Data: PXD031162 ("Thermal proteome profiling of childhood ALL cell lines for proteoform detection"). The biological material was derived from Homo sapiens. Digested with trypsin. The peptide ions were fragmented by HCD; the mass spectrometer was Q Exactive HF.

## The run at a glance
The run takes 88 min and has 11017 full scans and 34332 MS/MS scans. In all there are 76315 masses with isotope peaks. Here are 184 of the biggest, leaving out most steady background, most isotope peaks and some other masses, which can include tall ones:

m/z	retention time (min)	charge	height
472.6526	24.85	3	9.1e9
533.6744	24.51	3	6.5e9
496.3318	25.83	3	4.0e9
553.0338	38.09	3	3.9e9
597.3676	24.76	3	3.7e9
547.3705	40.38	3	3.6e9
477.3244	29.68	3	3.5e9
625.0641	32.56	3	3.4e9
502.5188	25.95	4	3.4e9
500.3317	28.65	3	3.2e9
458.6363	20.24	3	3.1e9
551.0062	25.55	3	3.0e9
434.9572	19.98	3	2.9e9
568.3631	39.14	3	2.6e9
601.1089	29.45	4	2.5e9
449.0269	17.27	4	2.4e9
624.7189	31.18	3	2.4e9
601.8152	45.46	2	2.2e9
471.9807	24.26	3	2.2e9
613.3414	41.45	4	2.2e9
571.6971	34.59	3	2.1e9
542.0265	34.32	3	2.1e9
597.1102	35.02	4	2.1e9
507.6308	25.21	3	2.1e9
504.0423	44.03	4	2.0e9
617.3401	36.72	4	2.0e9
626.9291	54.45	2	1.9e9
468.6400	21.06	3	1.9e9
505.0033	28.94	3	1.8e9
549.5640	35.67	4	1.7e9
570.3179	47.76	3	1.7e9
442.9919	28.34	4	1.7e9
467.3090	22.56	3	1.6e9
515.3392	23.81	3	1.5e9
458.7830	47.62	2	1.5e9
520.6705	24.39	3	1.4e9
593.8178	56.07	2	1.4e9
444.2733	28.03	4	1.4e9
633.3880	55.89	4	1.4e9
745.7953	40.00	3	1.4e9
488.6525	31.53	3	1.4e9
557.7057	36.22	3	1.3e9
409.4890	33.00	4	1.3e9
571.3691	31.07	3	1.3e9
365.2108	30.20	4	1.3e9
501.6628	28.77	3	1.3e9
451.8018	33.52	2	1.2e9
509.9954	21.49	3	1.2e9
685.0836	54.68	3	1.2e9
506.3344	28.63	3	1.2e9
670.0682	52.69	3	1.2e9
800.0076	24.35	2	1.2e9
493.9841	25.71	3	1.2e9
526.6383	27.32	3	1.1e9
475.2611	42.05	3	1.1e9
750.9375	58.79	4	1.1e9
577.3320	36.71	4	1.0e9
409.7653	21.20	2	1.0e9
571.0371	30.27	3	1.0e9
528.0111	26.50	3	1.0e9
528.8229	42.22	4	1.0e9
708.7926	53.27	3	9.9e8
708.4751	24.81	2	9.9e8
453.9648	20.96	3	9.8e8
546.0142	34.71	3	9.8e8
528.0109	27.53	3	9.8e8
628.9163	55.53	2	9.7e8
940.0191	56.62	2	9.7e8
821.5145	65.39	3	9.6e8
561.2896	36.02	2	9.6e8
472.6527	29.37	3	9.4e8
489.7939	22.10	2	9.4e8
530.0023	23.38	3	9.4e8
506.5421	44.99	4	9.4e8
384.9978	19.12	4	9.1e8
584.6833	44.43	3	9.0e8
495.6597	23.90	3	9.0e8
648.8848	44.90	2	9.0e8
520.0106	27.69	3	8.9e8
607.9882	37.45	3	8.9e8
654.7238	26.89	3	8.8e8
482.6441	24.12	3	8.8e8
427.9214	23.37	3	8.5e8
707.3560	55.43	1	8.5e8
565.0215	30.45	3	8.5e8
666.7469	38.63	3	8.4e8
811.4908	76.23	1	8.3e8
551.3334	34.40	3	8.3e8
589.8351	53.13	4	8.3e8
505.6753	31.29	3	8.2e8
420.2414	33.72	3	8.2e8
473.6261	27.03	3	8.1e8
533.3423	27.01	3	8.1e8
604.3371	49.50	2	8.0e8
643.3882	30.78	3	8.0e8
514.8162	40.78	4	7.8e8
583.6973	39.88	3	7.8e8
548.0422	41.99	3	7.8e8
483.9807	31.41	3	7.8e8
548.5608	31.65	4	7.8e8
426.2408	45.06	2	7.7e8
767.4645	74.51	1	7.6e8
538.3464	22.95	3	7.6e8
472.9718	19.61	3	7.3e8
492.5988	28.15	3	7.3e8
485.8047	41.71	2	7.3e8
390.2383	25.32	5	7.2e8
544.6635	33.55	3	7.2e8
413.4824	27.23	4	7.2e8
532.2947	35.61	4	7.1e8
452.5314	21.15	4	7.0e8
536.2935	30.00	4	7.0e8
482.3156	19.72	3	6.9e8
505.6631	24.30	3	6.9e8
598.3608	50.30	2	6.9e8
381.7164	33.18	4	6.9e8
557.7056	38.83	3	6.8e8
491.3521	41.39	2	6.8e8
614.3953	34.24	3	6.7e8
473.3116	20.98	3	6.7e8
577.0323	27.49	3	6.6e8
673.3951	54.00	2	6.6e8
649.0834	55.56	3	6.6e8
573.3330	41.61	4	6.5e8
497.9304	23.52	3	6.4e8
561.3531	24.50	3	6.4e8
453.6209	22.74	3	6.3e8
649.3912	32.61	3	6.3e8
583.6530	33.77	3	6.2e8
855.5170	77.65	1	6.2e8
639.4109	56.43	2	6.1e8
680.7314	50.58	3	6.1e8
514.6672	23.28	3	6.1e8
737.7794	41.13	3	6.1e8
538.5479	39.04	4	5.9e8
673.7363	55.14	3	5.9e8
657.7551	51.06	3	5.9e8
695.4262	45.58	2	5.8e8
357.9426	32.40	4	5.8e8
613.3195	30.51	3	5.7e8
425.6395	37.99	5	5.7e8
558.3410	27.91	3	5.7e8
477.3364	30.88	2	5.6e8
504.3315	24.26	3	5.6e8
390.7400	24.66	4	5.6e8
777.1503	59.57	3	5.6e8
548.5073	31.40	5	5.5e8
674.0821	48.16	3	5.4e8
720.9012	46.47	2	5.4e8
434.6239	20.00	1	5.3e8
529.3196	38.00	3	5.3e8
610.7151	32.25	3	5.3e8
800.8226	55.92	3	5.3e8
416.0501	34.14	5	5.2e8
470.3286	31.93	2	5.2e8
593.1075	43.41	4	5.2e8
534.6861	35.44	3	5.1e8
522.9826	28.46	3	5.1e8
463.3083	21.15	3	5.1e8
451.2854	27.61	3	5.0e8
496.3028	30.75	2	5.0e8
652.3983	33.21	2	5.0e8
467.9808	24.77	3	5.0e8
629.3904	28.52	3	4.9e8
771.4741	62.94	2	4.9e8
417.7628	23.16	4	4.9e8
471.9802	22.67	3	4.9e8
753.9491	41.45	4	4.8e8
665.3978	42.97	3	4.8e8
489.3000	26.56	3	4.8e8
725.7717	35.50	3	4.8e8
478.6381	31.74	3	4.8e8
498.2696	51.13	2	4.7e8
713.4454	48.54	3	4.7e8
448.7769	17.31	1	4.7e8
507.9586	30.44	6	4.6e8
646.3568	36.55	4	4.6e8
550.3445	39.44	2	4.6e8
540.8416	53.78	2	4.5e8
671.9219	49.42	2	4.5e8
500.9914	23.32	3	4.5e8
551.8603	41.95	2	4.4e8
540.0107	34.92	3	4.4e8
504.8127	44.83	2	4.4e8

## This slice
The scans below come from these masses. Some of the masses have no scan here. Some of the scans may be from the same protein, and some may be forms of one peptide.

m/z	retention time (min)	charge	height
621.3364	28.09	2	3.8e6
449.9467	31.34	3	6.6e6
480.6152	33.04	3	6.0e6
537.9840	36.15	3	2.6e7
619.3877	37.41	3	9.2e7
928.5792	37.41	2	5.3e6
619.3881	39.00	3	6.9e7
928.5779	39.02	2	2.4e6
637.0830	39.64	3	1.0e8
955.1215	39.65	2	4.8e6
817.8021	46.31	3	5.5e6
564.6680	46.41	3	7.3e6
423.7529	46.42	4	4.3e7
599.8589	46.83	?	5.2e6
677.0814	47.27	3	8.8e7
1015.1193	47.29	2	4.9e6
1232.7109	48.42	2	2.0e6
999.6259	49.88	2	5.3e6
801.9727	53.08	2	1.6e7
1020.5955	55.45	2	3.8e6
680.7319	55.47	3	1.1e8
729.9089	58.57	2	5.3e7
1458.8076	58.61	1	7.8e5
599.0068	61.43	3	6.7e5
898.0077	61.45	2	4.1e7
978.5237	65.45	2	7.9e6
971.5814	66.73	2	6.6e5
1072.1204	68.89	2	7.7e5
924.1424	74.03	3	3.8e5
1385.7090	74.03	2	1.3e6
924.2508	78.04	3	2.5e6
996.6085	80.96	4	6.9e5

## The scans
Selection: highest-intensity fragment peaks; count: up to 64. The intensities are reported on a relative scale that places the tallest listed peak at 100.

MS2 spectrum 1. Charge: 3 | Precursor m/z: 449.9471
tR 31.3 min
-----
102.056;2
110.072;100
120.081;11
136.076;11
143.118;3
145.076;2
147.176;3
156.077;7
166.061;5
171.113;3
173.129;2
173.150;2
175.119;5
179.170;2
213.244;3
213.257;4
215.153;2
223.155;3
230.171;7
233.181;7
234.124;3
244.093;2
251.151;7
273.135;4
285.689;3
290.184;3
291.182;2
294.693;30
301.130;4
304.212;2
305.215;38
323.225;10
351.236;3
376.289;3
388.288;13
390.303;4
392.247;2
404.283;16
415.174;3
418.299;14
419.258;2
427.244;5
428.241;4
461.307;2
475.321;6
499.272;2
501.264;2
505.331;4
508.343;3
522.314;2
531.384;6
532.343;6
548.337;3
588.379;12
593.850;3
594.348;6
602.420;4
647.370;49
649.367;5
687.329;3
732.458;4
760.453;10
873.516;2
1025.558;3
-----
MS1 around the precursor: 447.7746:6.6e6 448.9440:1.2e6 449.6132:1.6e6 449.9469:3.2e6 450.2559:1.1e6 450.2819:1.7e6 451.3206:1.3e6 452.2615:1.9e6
Labelled peaks:
- y2, 588.379
- y2²⁺, 294.693
- y3²⁺, 351.236
- y5, 873.516
- b1, 404.283
- b2, 475.321
- b3, 532.343
- b4, 647.370
- b5, 760.453
- a1, 376.289
- a5, 732.458
- LH-CO internal, 223.155
- AGD internal, 244.093
- LH internal, 251.151
- immonium H, 110.072
- whole tag, 305.215
Sequences that fit:
  [TMTpro]-VAGDLHK[TMTpro]: 85%
  something unlisted: 15%
Source protein: Kinectin (KTN1, Q86UP2)

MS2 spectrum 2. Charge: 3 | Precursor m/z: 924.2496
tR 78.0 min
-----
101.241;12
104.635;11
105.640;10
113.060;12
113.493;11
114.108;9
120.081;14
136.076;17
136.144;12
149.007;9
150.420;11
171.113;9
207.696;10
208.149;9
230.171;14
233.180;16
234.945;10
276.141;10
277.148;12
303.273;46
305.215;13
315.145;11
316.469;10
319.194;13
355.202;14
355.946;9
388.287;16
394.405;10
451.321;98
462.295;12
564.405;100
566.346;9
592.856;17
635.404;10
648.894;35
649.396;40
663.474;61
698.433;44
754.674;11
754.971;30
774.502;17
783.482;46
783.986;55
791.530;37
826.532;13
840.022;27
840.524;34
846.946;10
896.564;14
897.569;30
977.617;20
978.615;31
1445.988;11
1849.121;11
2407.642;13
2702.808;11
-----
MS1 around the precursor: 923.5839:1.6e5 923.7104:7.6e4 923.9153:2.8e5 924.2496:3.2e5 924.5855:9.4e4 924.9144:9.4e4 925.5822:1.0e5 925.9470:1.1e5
Labelled peaks:
- y1, 451.321
- y2, 564.405
- y3, 663.474
- y4, 791.530
- y5, 977.617
- b3²⁺, 462.295
- b6²⁺, 648.894
- b7²⁺, 698.433
- b8²⁺, 754.971
- b9²⁺, 783.482
- b10²⁺, 840.022
- b11²⁺, 896.564
- y4-NH3, 774.502
- LG internal, 171.113
- WQ internal, 315.145
- immonium Y, 136.076
- whole tag, 305.215
- b6²⁺ 13C, 649.396
- b9²⁺ 13C, 783.986
- b10²⁺ 13C, 840.524
- y5 13C, 978.615
Sequences that fit:
  [TMTpro]-EGK[TMTpro]PYLVLGLLWQVIK[TMTpro] isolated at M+2: 99%
Source protein: Plastin-2 (LCP1, P13796)

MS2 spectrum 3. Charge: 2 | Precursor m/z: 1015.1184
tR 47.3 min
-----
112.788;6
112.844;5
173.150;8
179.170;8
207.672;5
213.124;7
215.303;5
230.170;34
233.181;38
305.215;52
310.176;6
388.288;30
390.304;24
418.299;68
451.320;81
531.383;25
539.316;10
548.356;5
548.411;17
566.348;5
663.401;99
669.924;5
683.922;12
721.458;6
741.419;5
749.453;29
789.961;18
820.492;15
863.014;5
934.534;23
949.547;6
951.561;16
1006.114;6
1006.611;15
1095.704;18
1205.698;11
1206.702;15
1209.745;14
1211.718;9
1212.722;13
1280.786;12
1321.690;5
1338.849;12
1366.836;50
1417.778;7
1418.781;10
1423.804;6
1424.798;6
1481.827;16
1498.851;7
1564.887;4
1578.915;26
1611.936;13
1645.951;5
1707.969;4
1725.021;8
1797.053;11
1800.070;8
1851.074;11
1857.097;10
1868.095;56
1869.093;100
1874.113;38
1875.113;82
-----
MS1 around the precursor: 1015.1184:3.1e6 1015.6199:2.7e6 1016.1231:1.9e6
Labelled peaks:
- y1, 451.320
- y2, 566.348
- y3, 663.401
- y4, 1095.704
- y4²⁺, 548.356
- y5, 1209.745
- y6, 1280.786
- y7, 1498.851
- y8, 1611.936
- b1, 418.299
- b2, 531.383
- b3, 749.453
- b4, 820.492
- b5, 934.534
- b6, 1366.836
- b6²⁺, 683.922
- b8, 1578.915
- b8²⁺, 789.961
- y7-NH3, 1481.827
- y7-NH3²⁺, 741.419
- a1, 390.304
- a3, 721.458
- a6, 1338.849
- parent-H2O²⁺, 1006.114
- parent-NH3²⁺, 1006.611
- whole tag, 305.215
Sequences that fit:
  [TMTpro]-LLW[Dioxidation]ANK[TMTpro]PDK[TMTpro]: 90%
Source protein: Sorting nexin-1 (SNX1, Q13596)

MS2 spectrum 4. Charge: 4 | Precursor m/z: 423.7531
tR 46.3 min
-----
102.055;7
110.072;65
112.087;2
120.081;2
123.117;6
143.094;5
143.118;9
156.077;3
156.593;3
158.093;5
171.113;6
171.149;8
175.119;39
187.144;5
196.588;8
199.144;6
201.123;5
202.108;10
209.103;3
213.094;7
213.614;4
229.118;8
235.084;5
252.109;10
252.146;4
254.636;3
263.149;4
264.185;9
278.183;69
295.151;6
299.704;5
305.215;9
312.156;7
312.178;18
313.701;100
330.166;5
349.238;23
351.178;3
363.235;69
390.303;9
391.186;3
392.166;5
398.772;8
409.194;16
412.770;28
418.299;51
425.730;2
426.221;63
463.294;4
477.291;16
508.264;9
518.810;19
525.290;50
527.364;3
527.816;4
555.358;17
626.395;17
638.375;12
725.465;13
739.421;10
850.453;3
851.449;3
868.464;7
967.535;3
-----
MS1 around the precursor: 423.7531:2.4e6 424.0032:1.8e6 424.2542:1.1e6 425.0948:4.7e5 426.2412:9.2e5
Labelled peaks:
- y1, 175.119
- y2, 312.178
- y2²⁺, 156.593
- y3, 426.221
- y3²⁺, 213.614
- y4, 525.290
- y4²⁺, 263.149
- y5, 638.375
- y6, 739.421
- y7, 868.464
- y8, 967.535
- b1, 418.299
- b2, 555.358
- b2²⁺, 278.183
- b3, 626.395
- b3²⁺, 313.701
- b4, 725.465
- b4²⁺, 363.235
- b5²⁺, 412.770
- b6²⁺, 477.291
- b7²⁺, 527.816
- y1-NH3, 158.093
- y2-NH3, 295.151
- y3-NH3, 409.194
- y4-NH3, 508.264
- y4-NH3²⁺, 254.636
- y7-H2O, 850.453
- y7-H2O²⁺, 425.730
- b7-H2O²⁺, 518.810
- a1, 390.303
- a2, 527.364
- AV-CO internal, 143.118
- AV internal, 171.113
- VV-CO internal, 171.149
- VV internal, 199.144
- VE-CO internal, 201.123
- HA internal, 209.103
- VE internal, 229.118
- NH internal, 252.109
- VET-H2O internal, 312.156
- VET internal, 330.166
- VNH internal, 351.178
- immonium E, 102.055
- immonium H, 110.072
- immonium R-NH3, 112.087
- whole tag, 305.215
- y7-H2O 13C, 851.449
Sequences that fit:
  [TMTpro]-LHAVVETLVNHR: 99%
Source protein: Sorting nexin-1 (SNX1, Q13596)

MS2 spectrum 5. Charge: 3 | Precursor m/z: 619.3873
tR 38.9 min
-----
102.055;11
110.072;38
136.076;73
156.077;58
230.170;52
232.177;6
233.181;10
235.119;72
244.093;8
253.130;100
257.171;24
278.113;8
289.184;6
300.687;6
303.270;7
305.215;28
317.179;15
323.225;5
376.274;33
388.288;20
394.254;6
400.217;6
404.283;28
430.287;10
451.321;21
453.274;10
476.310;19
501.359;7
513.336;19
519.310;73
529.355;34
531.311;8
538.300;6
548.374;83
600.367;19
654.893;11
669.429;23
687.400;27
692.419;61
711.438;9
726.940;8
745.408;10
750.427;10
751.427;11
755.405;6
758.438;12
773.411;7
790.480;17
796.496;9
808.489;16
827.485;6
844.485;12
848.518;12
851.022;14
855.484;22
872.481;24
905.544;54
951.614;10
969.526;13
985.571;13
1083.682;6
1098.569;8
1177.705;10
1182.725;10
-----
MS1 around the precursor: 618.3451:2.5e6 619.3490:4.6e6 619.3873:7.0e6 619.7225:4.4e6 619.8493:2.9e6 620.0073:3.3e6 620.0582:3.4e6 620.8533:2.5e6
Labelled peaks:
- y1, 451.321
- y2, 548.374
- y3, 711.438
- y4, 808.489
- y5, 905.544
- y5²⁺, 453.274
- y6²⁺, 669.429
- y7²⁺, 726.940
- b1, 404.283
- b2, 519.310
- b3, 951.614
- b3²⁺, 476.310
- b6²⁺, 654.893
- y4-H2O, 790.480
- immonium Y, 136.076
- whole tag, 305.215
Sequences that fit:
  [TMTpro]-VN[Deamidated]K[TMTpro]PPYPK[TMTpro]: 99%
Source protein: Plastin-2 (LCP1, P13796) (or a close relative)

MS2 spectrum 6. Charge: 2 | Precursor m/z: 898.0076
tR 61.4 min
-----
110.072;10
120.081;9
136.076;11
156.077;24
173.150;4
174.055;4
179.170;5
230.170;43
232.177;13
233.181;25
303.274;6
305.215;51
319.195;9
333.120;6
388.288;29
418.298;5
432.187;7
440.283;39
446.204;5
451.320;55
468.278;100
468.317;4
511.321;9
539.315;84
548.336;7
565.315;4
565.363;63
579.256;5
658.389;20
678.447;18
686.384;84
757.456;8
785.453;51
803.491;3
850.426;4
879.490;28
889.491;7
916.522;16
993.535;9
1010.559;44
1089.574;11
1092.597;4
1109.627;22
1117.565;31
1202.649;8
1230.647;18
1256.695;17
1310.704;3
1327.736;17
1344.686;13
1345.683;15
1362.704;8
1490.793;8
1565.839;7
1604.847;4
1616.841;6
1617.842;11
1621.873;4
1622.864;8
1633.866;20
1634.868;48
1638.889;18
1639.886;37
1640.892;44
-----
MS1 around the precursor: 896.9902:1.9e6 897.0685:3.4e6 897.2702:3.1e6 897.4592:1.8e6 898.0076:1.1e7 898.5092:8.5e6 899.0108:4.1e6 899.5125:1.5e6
Labelled peaks:
- y1, 451.320
- y2, 565.363
- y3, 678.447
- y5, 1010.559
- y6, 1109.627
- y7, 1256.695
- y8, 1327.736
- b1, 468.278
- b2, 539.315
- b3, 686.384
- b4, 785.453
- b6, 1117.565
- b7, 1230.647
- b8, 1344.686
- y2-NH3, 548.336
- y4-NH3, 879.490
- y5-NH3, 993.535
- y6-NH3, 1092.597
- y8-NH3, 1310.704
- a1, 440.283
- a2, 511.321
- a3, 658.389
- a4, 757.456
- a6, 1089.574
- a7, 1202.649
- parent-NH3²⁺, 889.491
- NW[Dioxidation] internal, 333.120
- VNW[Dioxidation] internal, 432.187
- NW[Dioxidation]I internal, 446.204
- FVNW[Dioxidation] internal, 579.256
- immonium F, 120.081
- immonium Y, 136.076
- whole tag, 305.215
- b8 13C, 1345.683
Sequences that fit:
  [TMTpro]-YAFVNW[Dioxidation]INK[TMTpro]: 90%
Source protein: Plastin-2 (LCP1, P13796) (or a close relative)

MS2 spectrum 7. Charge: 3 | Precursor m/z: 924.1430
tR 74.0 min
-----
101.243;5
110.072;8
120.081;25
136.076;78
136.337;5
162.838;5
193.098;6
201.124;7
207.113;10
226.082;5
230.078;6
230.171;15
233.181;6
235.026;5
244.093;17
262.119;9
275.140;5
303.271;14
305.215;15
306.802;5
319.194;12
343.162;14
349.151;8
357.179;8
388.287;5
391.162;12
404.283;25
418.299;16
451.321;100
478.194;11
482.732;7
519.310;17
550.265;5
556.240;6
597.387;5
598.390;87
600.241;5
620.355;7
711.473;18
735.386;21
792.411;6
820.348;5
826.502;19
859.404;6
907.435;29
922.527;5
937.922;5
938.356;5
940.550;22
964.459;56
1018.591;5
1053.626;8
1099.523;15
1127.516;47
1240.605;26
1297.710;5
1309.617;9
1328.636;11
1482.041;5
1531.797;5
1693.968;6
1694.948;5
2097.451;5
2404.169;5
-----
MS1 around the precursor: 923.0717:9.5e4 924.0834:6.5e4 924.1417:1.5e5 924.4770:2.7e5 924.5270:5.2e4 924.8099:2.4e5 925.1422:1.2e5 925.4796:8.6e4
Labelled peaks:
- y1, 451.321
- y2, 598.390
- y3, 711.473
- y4, 826.502
- y5, 940.550
- y6, 1053.626
- b1, 404.283
- b2, 519.310
- b3, 620.355
- b4, 735.386
- b5, 792.411
- b6, 907.435
- b7, 964.459
- b8, 1127.516
- b9, 1240.605
- y5-H2O, 922.527
- b10-H2O, 1309.617
- a8, 1099.523
- IS internal, 201.124
- NE-H2O internal, 226.082
- ND internal, 230.078
- NE internal, 244.093
- FN internal, 262.119
- LND internal, 343.162
- SFN internal, 349.151
- NEL internal, 357.179
- FNE internal, 391.162
- SFNE internal, 478.194
- immonium F, 120.081
- immonium Y, 136.076
- whole tag, 305.215
Sequences that fit:
  [TMTpro]-VDTDGN[Deamidated]GYISFNELNDLFK[TMTpro]: 99%
Source protein: Plastin-2 (LCP1, P13796)

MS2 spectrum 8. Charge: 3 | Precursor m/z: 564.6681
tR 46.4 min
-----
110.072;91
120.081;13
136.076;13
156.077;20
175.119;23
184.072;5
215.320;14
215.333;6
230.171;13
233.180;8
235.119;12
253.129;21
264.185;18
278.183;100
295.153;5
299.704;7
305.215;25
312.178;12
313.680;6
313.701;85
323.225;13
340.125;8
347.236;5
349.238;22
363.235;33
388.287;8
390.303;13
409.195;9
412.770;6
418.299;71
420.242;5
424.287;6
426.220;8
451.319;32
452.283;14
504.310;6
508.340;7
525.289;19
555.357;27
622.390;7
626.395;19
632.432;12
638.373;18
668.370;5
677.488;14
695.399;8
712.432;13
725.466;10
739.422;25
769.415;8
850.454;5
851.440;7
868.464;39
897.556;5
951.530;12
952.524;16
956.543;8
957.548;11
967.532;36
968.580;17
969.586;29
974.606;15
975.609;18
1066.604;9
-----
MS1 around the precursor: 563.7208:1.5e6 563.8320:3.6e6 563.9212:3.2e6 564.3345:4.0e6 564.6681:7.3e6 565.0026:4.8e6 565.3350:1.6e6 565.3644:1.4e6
Same neutral mass as scan 4, in a different charge state and at about the same time. Recurring here: scan 4's y1, y2, y3, y4, y5, y6, y7 and y8.
Labelled peaks:
- y1, 175.119
- y2, 312.178
- y3, 426.220
- y4, 525.289
- y5, 638.373
- y6, 739.422
- y7, 868.464
- y8, 967.532
- y9, 1066.604
- b1, 418.299
- b2, 555.357
- b2²⁺, 278.183
- b3, 626.395
- b3²⁺, 313.701
- b4, 725.466
- b4²⁺, 363.235
- b5²⁺, 412.770
- y2-NH3, 295.153
- y3-NH3, 409.195
- y7-H2O, 850.454
- y7-NH3, 851.440
- a1, 390.303
- immonium H, 110.072
- whole tag, 305.215
Sequences that fit:
  [TMTpro]-LHAVVETLVNHR: 99%
Source protein: Sorting nexin-1 (SNX1, Q13596)

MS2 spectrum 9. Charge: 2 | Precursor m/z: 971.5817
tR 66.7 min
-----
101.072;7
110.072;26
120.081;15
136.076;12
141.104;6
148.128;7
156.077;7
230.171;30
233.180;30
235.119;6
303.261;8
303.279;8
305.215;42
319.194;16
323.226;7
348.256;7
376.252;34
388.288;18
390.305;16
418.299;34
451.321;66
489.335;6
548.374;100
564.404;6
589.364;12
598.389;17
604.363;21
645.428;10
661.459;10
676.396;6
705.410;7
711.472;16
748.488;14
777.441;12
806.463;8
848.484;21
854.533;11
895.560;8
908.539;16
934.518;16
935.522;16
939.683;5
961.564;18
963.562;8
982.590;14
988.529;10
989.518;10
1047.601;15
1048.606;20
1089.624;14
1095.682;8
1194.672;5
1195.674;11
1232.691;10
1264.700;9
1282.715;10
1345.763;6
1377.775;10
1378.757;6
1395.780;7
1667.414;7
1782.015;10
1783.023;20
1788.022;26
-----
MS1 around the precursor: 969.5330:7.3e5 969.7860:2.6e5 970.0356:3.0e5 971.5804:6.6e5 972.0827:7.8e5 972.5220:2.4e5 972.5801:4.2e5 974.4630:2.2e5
Labelled peaks:
- y1, 451.321
- y2, 548.374
- y3, 661.459
- y4, 748.488
- y5, 895.560
- b1, 376.252
- b2, 489.335
- b3, 604.363
- b4, 705.410
- b5, 806.463
- b6, 934.518
- b7, 1047.601
- b8, 1194.672
- a1, 348.256
- immonium Q, 101.072
- immonium F, 120.081
- whole tag, 305.215
- b6 13C, 935.522
Sequences that fit:
  [TMTpro]-AIDTTQLFSLPK[TMTpro]: 99%
Source protein: Phosphoenolpyruvate carboxykinase [GTP], mitochondrial (PCK2, Q16822)

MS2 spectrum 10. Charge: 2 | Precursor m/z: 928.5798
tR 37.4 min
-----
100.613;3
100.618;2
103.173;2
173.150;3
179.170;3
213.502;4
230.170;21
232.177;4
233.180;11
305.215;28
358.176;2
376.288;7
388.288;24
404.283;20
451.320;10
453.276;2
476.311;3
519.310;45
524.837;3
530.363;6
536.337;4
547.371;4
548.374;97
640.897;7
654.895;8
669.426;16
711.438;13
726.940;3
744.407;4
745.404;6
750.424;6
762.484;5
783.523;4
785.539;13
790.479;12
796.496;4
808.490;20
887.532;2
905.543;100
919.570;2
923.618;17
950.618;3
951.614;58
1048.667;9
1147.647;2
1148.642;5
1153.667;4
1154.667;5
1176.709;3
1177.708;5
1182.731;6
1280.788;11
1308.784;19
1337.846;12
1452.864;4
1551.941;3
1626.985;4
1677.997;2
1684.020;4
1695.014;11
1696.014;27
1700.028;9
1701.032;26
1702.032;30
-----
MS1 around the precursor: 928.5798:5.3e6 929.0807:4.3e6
The same neutral mass as scan 5, at another charge. Shared peaks include that scan's y1, y2, y3, y4, y5, y5²⁺, y6²⁺ and y7²⁺.
Labelled peaks:
- y1, 451.320
- y2, 548.374
- y3, 711.438
- y4, 808.490
- y5, 905.543
- y5²⁺, 453.276
- y6, 1337.846
- y6²⁺, 669.426
- y7, 1452.864
- y7²⁺, 726.940
- b1, 404.283
- b2, 519.310
- b3, 951.614
- b4, 1048.667
- b4²⁺, 524.837
- b6, 1308.784
- b6²⁺, 654.895
- y2-H2O, 530.363
- y4-H2O, 790.479
- a1, 376.288
- a3, 923.618
- a6, 1280.788
- parent-H2O²⁺, 919.570
- PPY internal, 358.176
- whole tag, 305.215
Sequences that fit:
  [TMTpro]-VN[Deamidated]K[TMTpro]PPYPK[TMTpro]: 99%
Source protein: Plastin-2 (LCP1, P13796) (or a close relative)

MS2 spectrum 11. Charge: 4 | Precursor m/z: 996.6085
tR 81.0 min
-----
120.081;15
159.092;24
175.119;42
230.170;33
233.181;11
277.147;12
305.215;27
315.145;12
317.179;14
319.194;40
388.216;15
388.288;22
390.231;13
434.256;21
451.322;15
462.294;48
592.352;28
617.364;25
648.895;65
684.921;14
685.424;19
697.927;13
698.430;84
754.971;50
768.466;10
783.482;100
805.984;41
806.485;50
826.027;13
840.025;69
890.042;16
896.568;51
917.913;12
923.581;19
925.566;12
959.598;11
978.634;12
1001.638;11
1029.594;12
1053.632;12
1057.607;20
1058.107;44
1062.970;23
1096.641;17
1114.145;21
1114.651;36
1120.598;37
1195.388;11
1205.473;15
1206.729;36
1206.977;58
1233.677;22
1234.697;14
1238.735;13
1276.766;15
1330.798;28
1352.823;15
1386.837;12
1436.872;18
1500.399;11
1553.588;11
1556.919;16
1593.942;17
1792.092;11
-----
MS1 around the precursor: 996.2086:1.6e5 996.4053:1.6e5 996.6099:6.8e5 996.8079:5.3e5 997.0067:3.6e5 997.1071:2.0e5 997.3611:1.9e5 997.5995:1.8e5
Labelled peaks:
- y1, 175.119
- y5, 617.364
- y10, 1120.598
- y11, 1233.677
- y13²⁺, 890.042
- y16²⁺, 1096.641
- b1, 434.256
- b3, 923.581
- b3²⁺, 462.294
- b5²⁺, 592.352
- b6²⁺, 648.895
- b7²⁺, 698.430
- b8²⁺, 754.971
- b9²⁺, 783.482
- b10²⁺, 840.025
- b11²⁺, 896.568
- b13²⁺, 1053.632
- WQ internal, 315.145
- immonium F, 120.081
- immonium W, 159.092
- whole tag, 305.215
Sequences that fit:
  [TMTpro]-EGK[TMTpro]PYLVLGLLWQVIK[TMTpro]IGLFADIELSR: 99%
Source protein: Plastin-2 (LCP1, P13796)

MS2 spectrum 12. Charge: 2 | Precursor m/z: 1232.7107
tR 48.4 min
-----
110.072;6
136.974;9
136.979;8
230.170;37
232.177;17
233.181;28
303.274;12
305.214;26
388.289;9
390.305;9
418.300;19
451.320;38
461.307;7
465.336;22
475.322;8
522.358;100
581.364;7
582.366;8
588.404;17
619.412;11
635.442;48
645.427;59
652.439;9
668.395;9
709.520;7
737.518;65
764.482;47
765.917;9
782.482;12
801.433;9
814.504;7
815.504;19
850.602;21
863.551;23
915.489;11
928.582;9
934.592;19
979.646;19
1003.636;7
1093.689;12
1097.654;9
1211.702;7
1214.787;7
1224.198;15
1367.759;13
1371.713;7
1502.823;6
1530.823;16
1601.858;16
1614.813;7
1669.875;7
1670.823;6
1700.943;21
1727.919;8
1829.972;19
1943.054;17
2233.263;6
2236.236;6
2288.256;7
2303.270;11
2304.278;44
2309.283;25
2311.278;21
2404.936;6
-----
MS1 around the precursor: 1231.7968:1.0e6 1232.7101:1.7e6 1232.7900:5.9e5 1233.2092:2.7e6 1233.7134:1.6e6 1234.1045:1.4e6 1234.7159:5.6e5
Labelled peaks: none made
Sequences that fit: no confident match

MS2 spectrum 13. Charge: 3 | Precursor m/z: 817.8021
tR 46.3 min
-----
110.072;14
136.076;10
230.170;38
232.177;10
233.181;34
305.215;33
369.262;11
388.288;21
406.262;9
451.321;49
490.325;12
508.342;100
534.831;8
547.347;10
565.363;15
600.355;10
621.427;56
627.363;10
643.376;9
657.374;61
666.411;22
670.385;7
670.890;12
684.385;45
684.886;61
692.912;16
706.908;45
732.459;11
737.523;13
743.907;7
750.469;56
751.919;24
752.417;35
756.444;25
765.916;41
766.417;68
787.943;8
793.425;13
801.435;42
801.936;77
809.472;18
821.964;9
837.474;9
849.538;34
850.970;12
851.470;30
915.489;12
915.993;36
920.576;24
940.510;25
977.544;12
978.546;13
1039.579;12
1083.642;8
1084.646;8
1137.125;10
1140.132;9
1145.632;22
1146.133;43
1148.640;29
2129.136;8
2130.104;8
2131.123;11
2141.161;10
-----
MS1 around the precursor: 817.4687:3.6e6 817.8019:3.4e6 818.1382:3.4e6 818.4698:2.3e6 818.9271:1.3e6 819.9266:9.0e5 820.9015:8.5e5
Labelled peaks:
- y1, 451.321
- y2, 508.342
- y3, 621.427
- y4, 750.469
- y5, 849.538
- y6, 920.576
- y7, 1083.642
- b1, 737.523
- b1²⁺, 369.262
- b3²⁺, 490.325
- b4²⁺, 547.347
- b5²⁺, 627.363
- b6²⁺, 684.385
- b7²⁺, 765.916
- b8²⁺, 801.435
- b9²⁺, 850.970
- b10²⁺, 915.489
- y4-H2O, 732.459
- immonium Y, 136.076
- whole tag, 305.215
- b6²⁺ 13C, 684.886
- b7²⁺ 13C, 766.417
- b8²⁺ 13C, 801.936
- b9²⁺ 13C, 851.470
- b10²⁺ 13C, 915.993
- y7 13C, 1084.646
Sequences that fit:
  [TMTpro]-K[TMTpro]IENC[Carbamidomethyl]NYAVELGK[TMTpro] isolated at M+1: 90%
Source protein: Plastin-2 (LCP1, P13796) (or a close relative)

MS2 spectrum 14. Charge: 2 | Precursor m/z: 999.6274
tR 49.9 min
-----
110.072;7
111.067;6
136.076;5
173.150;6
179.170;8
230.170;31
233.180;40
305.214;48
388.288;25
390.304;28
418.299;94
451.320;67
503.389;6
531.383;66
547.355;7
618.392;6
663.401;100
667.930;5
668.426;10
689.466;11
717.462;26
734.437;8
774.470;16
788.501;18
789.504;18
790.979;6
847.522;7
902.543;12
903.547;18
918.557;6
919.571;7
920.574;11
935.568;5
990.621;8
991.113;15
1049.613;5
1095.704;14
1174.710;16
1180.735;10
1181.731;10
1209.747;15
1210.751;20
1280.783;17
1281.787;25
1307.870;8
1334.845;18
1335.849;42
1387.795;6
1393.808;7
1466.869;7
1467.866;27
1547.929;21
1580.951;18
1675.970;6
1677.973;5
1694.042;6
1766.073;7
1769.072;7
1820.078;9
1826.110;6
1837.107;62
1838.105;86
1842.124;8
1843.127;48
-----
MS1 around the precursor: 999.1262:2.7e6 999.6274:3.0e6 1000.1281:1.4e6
Labelled peaks:
- y1, 451.320
- y3, 663.401
- y4, 1095.704
- y5, 1209.747
- y6, 1280.783
- y7, 1466.869
- b1, 418.299
- b2, 531.383
- b3, 717.462
- b4, 788.501
- b5, 902.543
- b6, 1334.845
- b6²⁺, 667.930
- a1, 390.304
- a2, 503.389
- a3, 689.466
- ANK[TMTpro] internal, 618.392
- whole tag, 305.214
- b6²⁺ 13C, 668.426
- b4 13C, 789.504
- b5 13C, 903.547
- y5 13C, 1210.751
- y6 13C, 1281.787
- b6 13C, 1335.849
- y7 13C, 1467.866
Sequences that fit:
  [TMTpro]-LLWANK[TMTpro]PDK[TMTpro] isolated at M+1: 99%
Source protein: Sorting nexin-1 (SNX1, Q13596)

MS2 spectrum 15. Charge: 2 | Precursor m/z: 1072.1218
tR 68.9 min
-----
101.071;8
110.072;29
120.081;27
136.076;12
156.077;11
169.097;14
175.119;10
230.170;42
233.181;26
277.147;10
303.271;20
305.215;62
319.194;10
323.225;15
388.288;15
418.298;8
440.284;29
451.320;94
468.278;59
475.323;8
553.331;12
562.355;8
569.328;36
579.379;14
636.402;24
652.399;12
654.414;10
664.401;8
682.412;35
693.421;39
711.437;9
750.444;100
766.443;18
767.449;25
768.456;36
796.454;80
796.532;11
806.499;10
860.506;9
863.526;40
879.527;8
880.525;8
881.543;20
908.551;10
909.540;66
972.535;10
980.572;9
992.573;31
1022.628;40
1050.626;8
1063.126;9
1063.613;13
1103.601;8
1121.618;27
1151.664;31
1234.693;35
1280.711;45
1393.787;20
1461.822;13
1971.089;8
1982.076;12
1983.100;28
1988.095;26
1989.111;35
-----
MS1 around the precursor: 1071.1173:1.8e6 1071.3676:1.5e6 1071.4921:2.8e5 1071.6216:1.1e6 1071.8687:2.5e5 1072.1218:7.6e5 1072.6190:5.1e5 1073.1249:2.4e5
Labelled peaks:
- y1, 451.320
- y2, 579.379
- y3, 636.402
- y4, 693.421
- y5, 750.444
- y6, 863.526
- y7, 992.573
- y8, 1121.618
- y9, 1234.693
- y11, 1461.822
- b1, 468.278
- b2, 569.328
- b3, 682.412
- b4, 796.454
- b5, 909.540
- b6, 1022.628
- b7, 1151.664
- b8, 1280.711
- b9, 1393.787
- y2-NH3, 562.355
- y8-H2O, 1103.601
- b3-H2O, 664.401
- a1, 440.284
- a3, 654.414
- a4, 768.456
- a5, 881.543
- parent-H2O²⁺, 1063.126
- parent-NH3²⁺, 1063.613
- immonium Q, 101.071
- immonium Y, 136.076
- whole tag, 305.215
Sequences that fit:
  [TMTpro]-YTLNILEEIGGGQK[TMTpro]: 99%
Source protein: Plastin-2 (LCP1, P13796)

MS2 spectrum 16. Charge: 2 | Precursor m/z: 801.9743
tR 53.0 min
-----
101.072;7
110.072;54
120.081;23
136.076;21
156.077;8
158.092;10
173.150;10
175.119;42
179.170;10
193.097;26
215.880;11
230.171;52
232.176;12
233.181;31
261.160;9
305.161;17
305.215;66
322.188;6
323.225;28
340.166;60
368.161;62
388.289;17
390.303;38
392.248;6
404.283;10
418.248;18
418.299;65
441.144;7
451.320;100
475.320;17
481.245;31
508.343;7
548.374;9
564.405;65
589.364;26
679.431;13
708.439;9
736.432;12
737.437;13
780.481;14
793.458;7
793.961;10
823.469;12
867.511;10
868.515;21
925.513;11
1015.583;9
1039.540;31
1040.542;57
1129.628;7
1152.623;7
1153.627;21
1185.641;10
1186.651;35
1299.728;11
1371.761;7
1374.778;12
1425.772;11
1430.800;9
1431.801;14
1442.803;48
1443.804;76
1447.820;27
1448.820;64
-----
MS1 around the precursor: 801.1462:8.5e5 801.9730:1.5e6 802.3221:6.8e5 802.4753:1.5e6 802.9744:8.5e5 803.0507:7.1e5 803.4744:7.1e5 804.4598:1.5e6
Labelled peaks:
- y1, 451.320
- y2, 564.405
- y3, 679.431
- y4, 780.481
- y5, 867.511
- y8, 1185.641
- b1, 418.299
- b2, 475.320
- b3, 589.364
- b4, 736.432
- b5, 823.469
- b7, 1039.540
- b8, 1152.623
- a1, 390.303
- a4, 708.439
- parent-NH3²⁺, 793.458
- immonium F, 120.081
- whole tag, 305.215
- parent-NH3²⁺ 13C, 793.961
Sequences that fit:
  [TMTpro]-IGNFSTDIK[TMTpro]: 99%
Source protein: Plastin-2 (LCP1, P13796)

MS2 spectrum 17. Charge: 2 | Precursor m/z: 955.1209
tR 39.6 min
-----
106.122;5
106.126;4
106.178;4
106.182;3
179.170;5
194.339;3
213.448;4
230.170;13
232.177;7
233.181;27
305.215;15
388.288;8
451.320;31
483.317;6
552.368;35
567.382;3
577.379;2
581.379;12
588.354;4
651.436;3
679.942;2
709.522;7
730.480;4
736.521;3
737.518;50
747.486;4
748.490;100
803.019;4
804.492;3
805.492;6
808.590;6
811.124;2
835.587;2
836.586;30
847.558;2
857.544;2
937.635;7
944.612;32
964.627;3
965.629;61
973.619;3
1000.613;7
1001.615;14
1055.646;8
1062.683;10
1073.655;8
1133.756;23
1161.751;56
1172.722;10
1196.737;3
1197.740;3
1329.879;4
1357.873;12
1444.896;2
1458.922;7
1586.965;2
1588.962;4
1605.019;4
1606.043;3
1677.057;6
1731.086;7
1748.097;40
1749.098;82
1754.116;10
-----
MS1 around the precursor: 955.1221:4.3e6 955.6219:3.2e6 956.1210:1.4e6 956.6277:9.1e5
Labelled peaks:
- y1, 451.320
- y2, 552.368
- y3, 651.436
- y4, 748.490
- y5, 847.558
- y6, 944.612
- y7, 1073.655
- y8, 1172.722
- b1, 737.518
- b2, 836.586
- b3, 965.629
- b4, 1062.683
- b5, 1161.751
- b5²⁺, 581.379
- b7, 1357.873
- b8, 1458.922
- y4-H2O, 730.480
- y7-H2O, 1055.646
- a1, 709.522
- a2, 808.590
- a3, 937.635
- a5, 1133.756
- a7, 1329.879
- whole tag, 305.215
Sequences that fit:
  [TMTpro]-K[TMTpro]VEPVPVTK[TMTpro]: 99%
Source protein: Kinectin (KTN1, Q86UP2)

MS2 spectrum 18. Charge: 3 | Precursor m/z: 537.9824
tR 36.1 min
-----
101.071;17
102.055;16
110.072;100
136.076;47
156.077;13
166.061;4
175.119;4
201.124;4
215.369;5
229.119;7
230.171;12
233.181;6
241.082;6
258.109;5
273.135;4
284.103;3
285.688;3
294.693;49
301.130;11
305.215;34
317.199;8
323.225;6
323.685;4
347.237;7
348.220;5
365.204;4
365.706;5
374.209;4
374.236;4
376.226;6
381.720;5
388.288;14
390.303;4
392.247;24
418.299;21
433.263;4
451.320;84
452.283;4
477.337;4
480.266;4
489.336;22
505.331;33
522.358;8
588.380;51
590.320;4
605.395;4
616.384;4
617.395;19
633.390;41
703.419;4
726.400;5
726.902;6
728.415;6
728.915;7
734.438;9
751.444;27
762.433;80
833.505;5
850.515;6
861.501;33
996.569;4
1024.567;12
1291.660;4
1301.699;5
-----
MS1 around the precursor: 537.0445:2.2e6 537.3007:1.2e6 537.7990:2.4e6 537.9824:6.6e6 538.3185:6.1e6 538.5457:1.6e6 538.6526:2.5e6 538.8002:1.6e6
Labelled peaks:
- y1, 451.320
- y2, 588.380
- y2²⁺, 294.693
- y3, 751.444
- y3²⁺, 376.226
- y4, 850.515
- b1, 392.247
- b2, 505.331
- b3, 633.390
- b4, 762.433
- b5, 861.501
- b6, 1024.567
- a2, 477.337
- a3, 605.395
- a4, 734.438
- a5, 833.505
- a6, 996.569
- EV-CO internal, 201.124
- EV internal, 229.119
- QE internal, 258.109
- YH-CO internal, 273.135
- YH internal, 301.130
- immonium Q, 101.071
- immonium E, 102.055
- immonium H, 110.072
- immonium Y, 136.076
- whole tag, 305.215
Sequences that fit:
  [TMTpro]-SLQEVYHK[TMTpro]: 99%
Source protein: Proteasome subunit alpha type-5 (PSMA5, P28066)

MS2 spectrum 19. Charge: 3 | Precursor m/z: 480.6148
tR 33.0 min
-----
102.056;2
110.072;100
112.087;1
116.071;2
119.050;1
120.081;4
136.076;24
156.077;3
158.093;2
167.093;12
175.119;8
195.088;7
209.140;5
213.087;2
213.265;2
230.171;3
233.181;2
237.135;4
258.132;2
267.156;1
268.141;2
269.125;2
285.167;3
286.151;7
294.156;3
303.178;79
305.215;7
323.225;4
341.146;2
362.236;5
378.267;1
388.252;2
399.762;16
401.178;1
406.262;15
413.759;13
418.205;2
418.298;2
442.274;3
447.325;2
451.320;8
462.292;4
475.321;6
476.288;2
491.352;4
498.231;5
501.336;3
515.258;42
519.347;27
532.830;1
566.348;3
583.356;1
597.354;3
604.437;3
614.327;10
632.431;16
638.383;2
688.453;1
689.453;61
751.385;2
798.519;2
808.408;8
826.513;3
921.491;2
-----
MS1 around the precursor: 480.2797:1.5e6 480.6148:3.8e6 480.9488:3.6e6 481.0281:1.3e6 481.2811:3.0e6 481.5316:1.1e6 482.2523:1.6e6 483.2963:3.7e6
Labelled peaks:
- y1, 175.119
- y2, 303.178
- y3, 418.205
- y4, 515.258
- y4²⁺, 258.132
- y5, 614.327
- y6, 751.385
- y7, 808.408
- y8, 921.491
- b1, 406.262
- b2, 519.347
- b3, 632.431
- b4, 689.453
- b5, 826.513
- b5²⁺, 413.759
- y1-NH3, 158.093
- y2-H2O, 285.167
- y2-NH3, 286.151
- y3-NH3, 401.178
- y4-NH3, 498.231
- b2-H2O, 501.336
- a1, 378.267
- a2, 491.352
- a3, 604.437
- a5, 798.519
- GH-CO internal, 167.093
- GH internal, 195.088
- HV-CO internal, 209.140
- PD internal, 213.087
- HV internal, 237.135
- GHV internal, 294.156
- PDQ internal, 341.146
- immonium H, 110.072
- immonium R-NH3, 112.087
- whole tag, 305.215
Sequences that fit:
  [TMTpro]-TLIGHVPDQR: 99%
Source protein: Phosphoenolpyruvate carboxykinase [GTP], mitochondrial (PCK2, Q16822)

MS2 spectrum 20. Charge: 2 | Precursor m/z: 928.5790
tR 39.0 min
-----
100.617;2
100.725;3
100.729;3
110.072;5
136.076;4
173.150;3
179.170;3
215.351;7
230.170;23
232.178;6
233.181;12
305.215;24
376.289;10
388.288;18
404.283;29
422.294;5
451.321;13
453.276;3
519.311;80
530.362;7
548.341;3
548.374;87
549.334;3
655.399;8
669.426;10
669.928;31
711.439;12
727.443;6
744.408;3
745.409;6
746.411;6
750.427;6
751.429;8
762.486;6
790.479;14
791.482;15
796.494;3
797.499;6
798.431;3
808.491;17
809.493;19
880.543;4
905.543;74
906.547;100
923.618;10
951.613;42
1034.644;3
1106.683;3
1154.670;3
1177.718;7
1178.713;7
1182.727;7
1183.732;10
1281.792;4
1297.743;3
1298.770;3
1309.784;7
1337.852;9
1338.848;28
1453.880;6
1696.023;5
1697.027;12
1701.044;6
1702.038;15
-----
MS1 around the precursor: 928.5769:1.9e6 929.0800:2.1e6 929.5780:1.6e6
The same precursor as scan 10, but 2 min later. Shared peaks include scan 10's y1, y2, y3, y4, y5, y5²⁺, y6 and y6²⁺.
Labelled peaks:
- y1, 451.321
- y2, 548.374
- y3, 711.439
- y4, 808.491
- y5, 905.543
- y5²⁺, 453.276
- y6, 1337.852
- y6²⁺, 669.426
- b1, 404.283
- b2, 519.311
- b3, 951.613
- y2-H2O, 530.362
- y4-H2O, 790.479
- a1, 376.289
- a3, 923.618
- N[Deamidated]K[TMTpro] internal, 548.341
- immonium Y, 136.076
- whole tag, 305.215
Sequences that fit:
  [TMTpro]-VN[Deamidated]K[TMTpro]PPYPK[TMTpro]: 99%
Source protein: Plastin-2 (LCP1, P13796) (or a close relative)

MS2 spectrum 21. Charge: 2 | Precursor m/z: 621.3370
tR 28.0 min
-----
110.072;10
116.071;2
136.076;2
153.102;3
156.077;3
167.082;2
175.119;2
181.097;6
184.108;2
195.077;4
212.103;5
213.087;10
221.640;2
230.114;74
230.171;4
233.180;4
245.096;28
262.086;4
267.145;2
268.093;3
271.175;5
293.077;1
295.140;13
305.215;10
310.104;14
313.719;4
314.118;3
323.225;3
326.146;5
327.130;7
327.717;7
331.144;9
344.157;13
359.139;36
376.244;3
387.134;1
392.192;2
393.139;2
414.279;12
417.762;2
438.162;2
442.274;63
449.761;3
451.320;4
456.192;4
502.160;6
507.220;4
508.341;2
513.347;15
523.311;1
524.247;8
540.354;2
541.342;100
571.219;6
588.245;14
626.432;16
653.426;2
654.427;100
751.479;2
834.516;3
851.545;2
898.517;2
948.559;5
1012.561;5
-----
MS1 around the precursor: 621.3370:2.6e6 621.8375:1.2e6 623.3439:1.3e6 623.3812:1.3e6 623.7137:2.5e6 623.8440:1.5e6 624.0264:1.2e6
Labelled peaks:
- y2, 230.114
- y3, 344.157
- y5, 588.245
- b1, 442.274
- b2, 541.342
- b3, 654.427
- b4, 751.479
- b4²⁺, 376.244
- b5, 898.517
- b5²⁺, 449.761
- b6, 1012.561
- y2-H2O, 212.103
- y2-NH3, 213.087
- y3-H2O, 326.146
- y3-NH3, 327.130
- y5-CH4SO, 524.247
- y5-NH3, 571.219
- b5-CH4SO, 834.516
- b6-CH4SO, 948.559
- a1, 414.279
- a2, 513.347
- a3, 626.432
- PM[Oxidation] internal, 245.096
- M[Oxidation]N internal, 262.086
- PM[Oxidation]N internal, 359.139
- PM[Oxidation]NP internal, 456.192
- immonium H, 110.072
- whole tag, 305.215
Sequences that fit:
  [TMTpro]-HVIPM[Oxidation]NPN: 99%
Source protein: Plastin-2 (LCP1, P13796) (or a close relative)

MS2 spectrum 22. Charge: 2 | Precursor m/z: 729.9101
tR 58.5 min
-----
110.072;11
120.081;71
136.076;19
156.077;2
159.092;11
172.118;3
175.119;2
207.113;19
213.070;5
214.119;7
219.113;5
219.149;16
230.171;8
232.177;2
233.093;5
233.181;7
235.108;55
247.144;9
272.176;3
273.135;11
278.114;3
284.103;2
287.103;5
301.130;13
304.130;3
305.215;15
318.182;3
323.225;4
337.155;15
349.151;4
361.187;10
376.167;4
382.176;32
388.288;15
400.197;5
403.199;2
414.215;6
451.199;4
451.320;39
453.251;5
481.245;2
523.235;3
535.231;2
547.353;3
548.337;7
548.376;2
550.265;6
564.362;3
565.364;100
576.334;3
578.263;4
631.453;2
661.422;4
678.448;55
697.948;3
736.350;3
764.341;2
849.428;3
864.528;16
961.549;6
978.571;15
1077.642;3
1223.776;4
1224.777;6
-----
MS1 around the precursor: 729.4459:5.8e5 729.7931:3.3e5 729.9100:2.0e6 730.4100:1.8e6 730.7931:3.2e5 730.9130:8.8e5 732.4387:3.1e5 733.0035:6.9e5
Against scan 6, this peptide measures about 336.19 Da lighter. Recurring here: scan 6's y1, y2 and y3.
Labelled peaks:
- y1, 451.320
- y2, 565.364
- y3, 678.448
- y4, 864.528
- y5, 978.571
- y6, 1077.642
- b2, 235.108
- b3, 382.176
- b4, 481.245
- y2-H2O, 547.353
- y2-NH3, 548.337
- y3-NH3, 661.422
- y5-NH3, 961.549
- b5-NH3, 578.263
- b6-NH3, 764.341
- a2, 207.113
- a4, 453.251
- VN internal, 214.119
- AF internal, 219.113
- FV-CO internal, 219.149
- FV internal, 247.144
- NW-CO internal, 273.135
- NW internal, 301.130
- AFV internal, 318.182
- FVN internal, 361.187
- VNW internal, 400.197
- NWI internal, 414.215
- immonium F, 120.081
- immonium Y, 136.076
- immonium W, 159.092
- whole tag, 305.215
Sequences that fit:
  YAFVNWINK[TMTpro]: 99%
Source protein: Plastin-2 (LCP1, P13796) (or a close relative)

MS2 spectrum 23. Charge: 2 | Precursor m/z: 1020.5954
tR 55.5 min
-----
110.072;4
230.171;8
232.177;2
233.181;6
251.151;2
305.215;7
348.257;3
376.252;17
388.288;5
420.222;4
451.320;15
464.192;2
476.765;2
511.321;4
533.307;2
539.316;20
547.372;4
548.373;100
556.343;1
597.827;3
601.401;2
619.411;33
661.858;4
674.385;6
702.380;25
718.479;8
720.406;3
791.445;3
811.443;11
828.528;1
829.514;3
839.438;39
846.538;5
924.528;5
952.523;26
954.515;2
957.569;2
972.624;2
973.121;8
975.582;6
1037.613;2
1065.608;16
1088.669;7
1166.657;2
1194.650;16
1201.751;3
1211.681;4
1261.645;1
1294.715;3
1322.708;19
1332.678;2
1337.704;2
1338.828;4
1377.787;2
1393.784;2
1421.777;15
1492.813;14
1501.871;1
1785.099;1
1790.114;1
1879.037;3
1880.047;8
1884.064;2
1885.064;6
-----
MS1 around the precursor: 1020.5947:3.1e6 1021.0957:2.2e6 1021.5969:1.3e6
Labelled peaks:
- y1, 451.320
- y2, 548.373
- y3, 619.411
- y4, 718.479
- y5, 846.538
- y6, 975.582
- y7, 1088.669
- y8, 1201.751
- y10, 1501.871
- b1, 376.252
- b2, 539.316
- b3, 702.380
- b4, 839.438
- b5, 952.523
- b6, 1065.608
- b6²⁺, 533.307
- b7, 1194.650
- b7²⁺, 597.827
- b8, 1322.708
- b8²⁺, 661.858
- b9, 1421.777
- b10, 1492.813
- y3-H2O, 601.401
- y5-NH3, 829.514
- y6-H2O, 957.569
- a1, 348.257
- a2, 511.321
- a3, 674.385
- a4, 811.443
- a5, 924.528
- a6, 1037.613
- a7, 1166.657
- a8, 1294.715
- a9, 1393.784
- HL internal, 251.151
- YYH internal, 464.192
- immonium H, 110.072
- whole tag, 305.215
Sequences that fit:
  [TMTpro]-AYYHLLEQVAPK[TMTpro]: 99%
Source protein: Plastin-2 (LCP1, P13796)

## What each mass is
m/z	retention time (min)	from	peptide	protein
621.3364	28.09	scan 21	[TMTpro]-HVIPM[Oxidation]NPN	LCP1 (or a close relative)
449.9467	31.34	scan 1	[TMTpro]-VAGDLHK[TMTpro]	KTN1
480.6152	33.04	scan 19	[TMTpro]-TLIGHVPDQR	PCK2
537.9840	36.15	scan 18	[TMTpro]-SLQEVYHK[TMTpro]	PSMA5
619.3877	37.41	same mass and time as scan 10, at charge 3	[TMTpro]-VN[Deamidated]K[TMTpro]PPYPK[TMTpro]	LCP1 (or a close relative)
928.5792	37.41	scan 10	[TMTpro]-VN[Deamidated]K[TMTpro]PPYPK[TMTpro]	LCP1 (or a close relative)
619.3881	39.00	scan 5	[TMTpro]-VN[Deamidated]K[TMTpro]PPYPK[TMTpro]	LCP1 (or a close relative)
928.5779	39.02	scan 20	[TMTpro]-VN[Deamidated]K[TMTpro]PPYPK[TMTpro]	LCP1 (or a close relative)
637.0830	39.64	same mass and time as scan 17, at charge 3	[TMTpro]-K[TMTpro]VEPVPVTK[TMTpro]	KTN1
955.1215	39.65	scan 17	[TMTpro]-K[TMTpro]VEPVPVTK[TMTpro]	KTN1
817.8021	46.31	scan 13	[TMTpro]-K[TMTpro]IENC[Carbamidomethyl]NYAVELGK[TMTpro] isolated at M+1	LCP1 (or a close relative)
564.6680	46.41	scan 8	[TMTpro]-LHAVVETLVNHR	SNX1
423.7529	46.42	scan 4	[TMTpro]-LHAVVETLVNHR	SNX1
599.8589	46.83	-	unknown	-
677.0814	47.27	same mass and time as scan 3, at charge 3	[TMTpro]-LLW[Dioxidation]ANK[TMTpro]PDK[TMTpro]	SNX1
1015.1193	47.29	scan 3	[TMTpro]-LLW[Dioxidation]ANK[TMTpro]PDK[TMTpro]	SNX1
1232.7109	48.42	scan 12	unknown	-
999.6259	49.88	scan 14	[TMTpro]-LLWANK[TMTpro]PDK[TMTpro] isolated at M+1	SNX1
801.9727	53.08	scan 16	[TMTpro]-IGNFSTDIK[TMTpro]	LCP1
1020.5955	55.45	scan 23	[TMTpro]-AYYHLLEQVAPK[TMTpro]	LCP1
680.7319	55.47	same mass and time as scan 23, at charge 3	[TMTpro]-AYYHLLEQVAPK[TMTpro]	LCP1
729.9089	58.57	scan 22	YAFVNWINK[TMTpro]	LCP1 (or a close relative)
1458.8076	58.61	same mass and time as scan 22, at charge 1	YAFVNWINK[TMTpro]	LCP1 (or a close relative)
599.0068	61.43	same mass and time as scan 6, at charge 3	[TMTpro]-YAFVNW[Dioxidation]INK[TMTpro]	LCP1 (or a close relative)
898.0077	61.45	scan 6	[TMTpro]-YAFVNW[Dioxidation]INK[TMTpro]	LCP1 (or a close relative)
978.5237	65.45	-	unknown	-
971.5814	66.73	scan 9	[TMTpro]-AIDTTQLFSLPK[TMTpro]	PCK2
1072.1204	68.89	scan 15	[TMTpro]-YTLNILEEIGGGQK[TMTpro]	LCP1
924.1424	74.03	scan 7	[TMTpro]-VDTDGN[Deamidated]GYISFNELNDLFK[TMTpro]	LCP1
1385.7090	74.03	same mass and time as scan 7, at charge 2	[TMTpro]-VDTDGN[Deamidated]GYISFNELNDLFK[TMTpro]	LCP1
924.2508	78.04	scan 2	[TMTpro]-EGK[TMTpro]PYLVLGLLWQVIK[TMTpro] isolated at M+2	LCP1
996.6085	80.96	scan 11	[TMTpro]-EGK[TMTpro]PYLVLGLLWQVIK[TMTpro]IGLFADIELSR	LCP1

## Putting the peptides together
- Scans 1 and 17: 2 peptides of Kinectin (KTN1, Q86UP2). These scans cover residues 142-150 and 1279-1285 of its 1357 residues.
- Scans 2, 5, 6, 7, 10, 11, 13, 15, 16, 20, 21, 22 and 23: 10 peptides of Plastin-2 (LCP1, P13796). These scans cover residues 21-39, 124-132, 142-149, 218-244, 286-294, 298-309, 442-449, 456-468 and 502-515 of its 627 residues. 4 of the peptides could also come from a close relative.
- Scans 3, 4, 8 and 14: 2 peptides of Sorting nexin-1 (SNX1, Q13596). These scans cover residues 326-337 and 437-445 of its 522 residues.
- Scans 9 and 19: 2 peptides of Phosphoenolpyruvate carboxykinase [GTP], mitochondrial (PCK2, Q16822). These scans cover residues 235-244 and 589-600 of its 640 residues.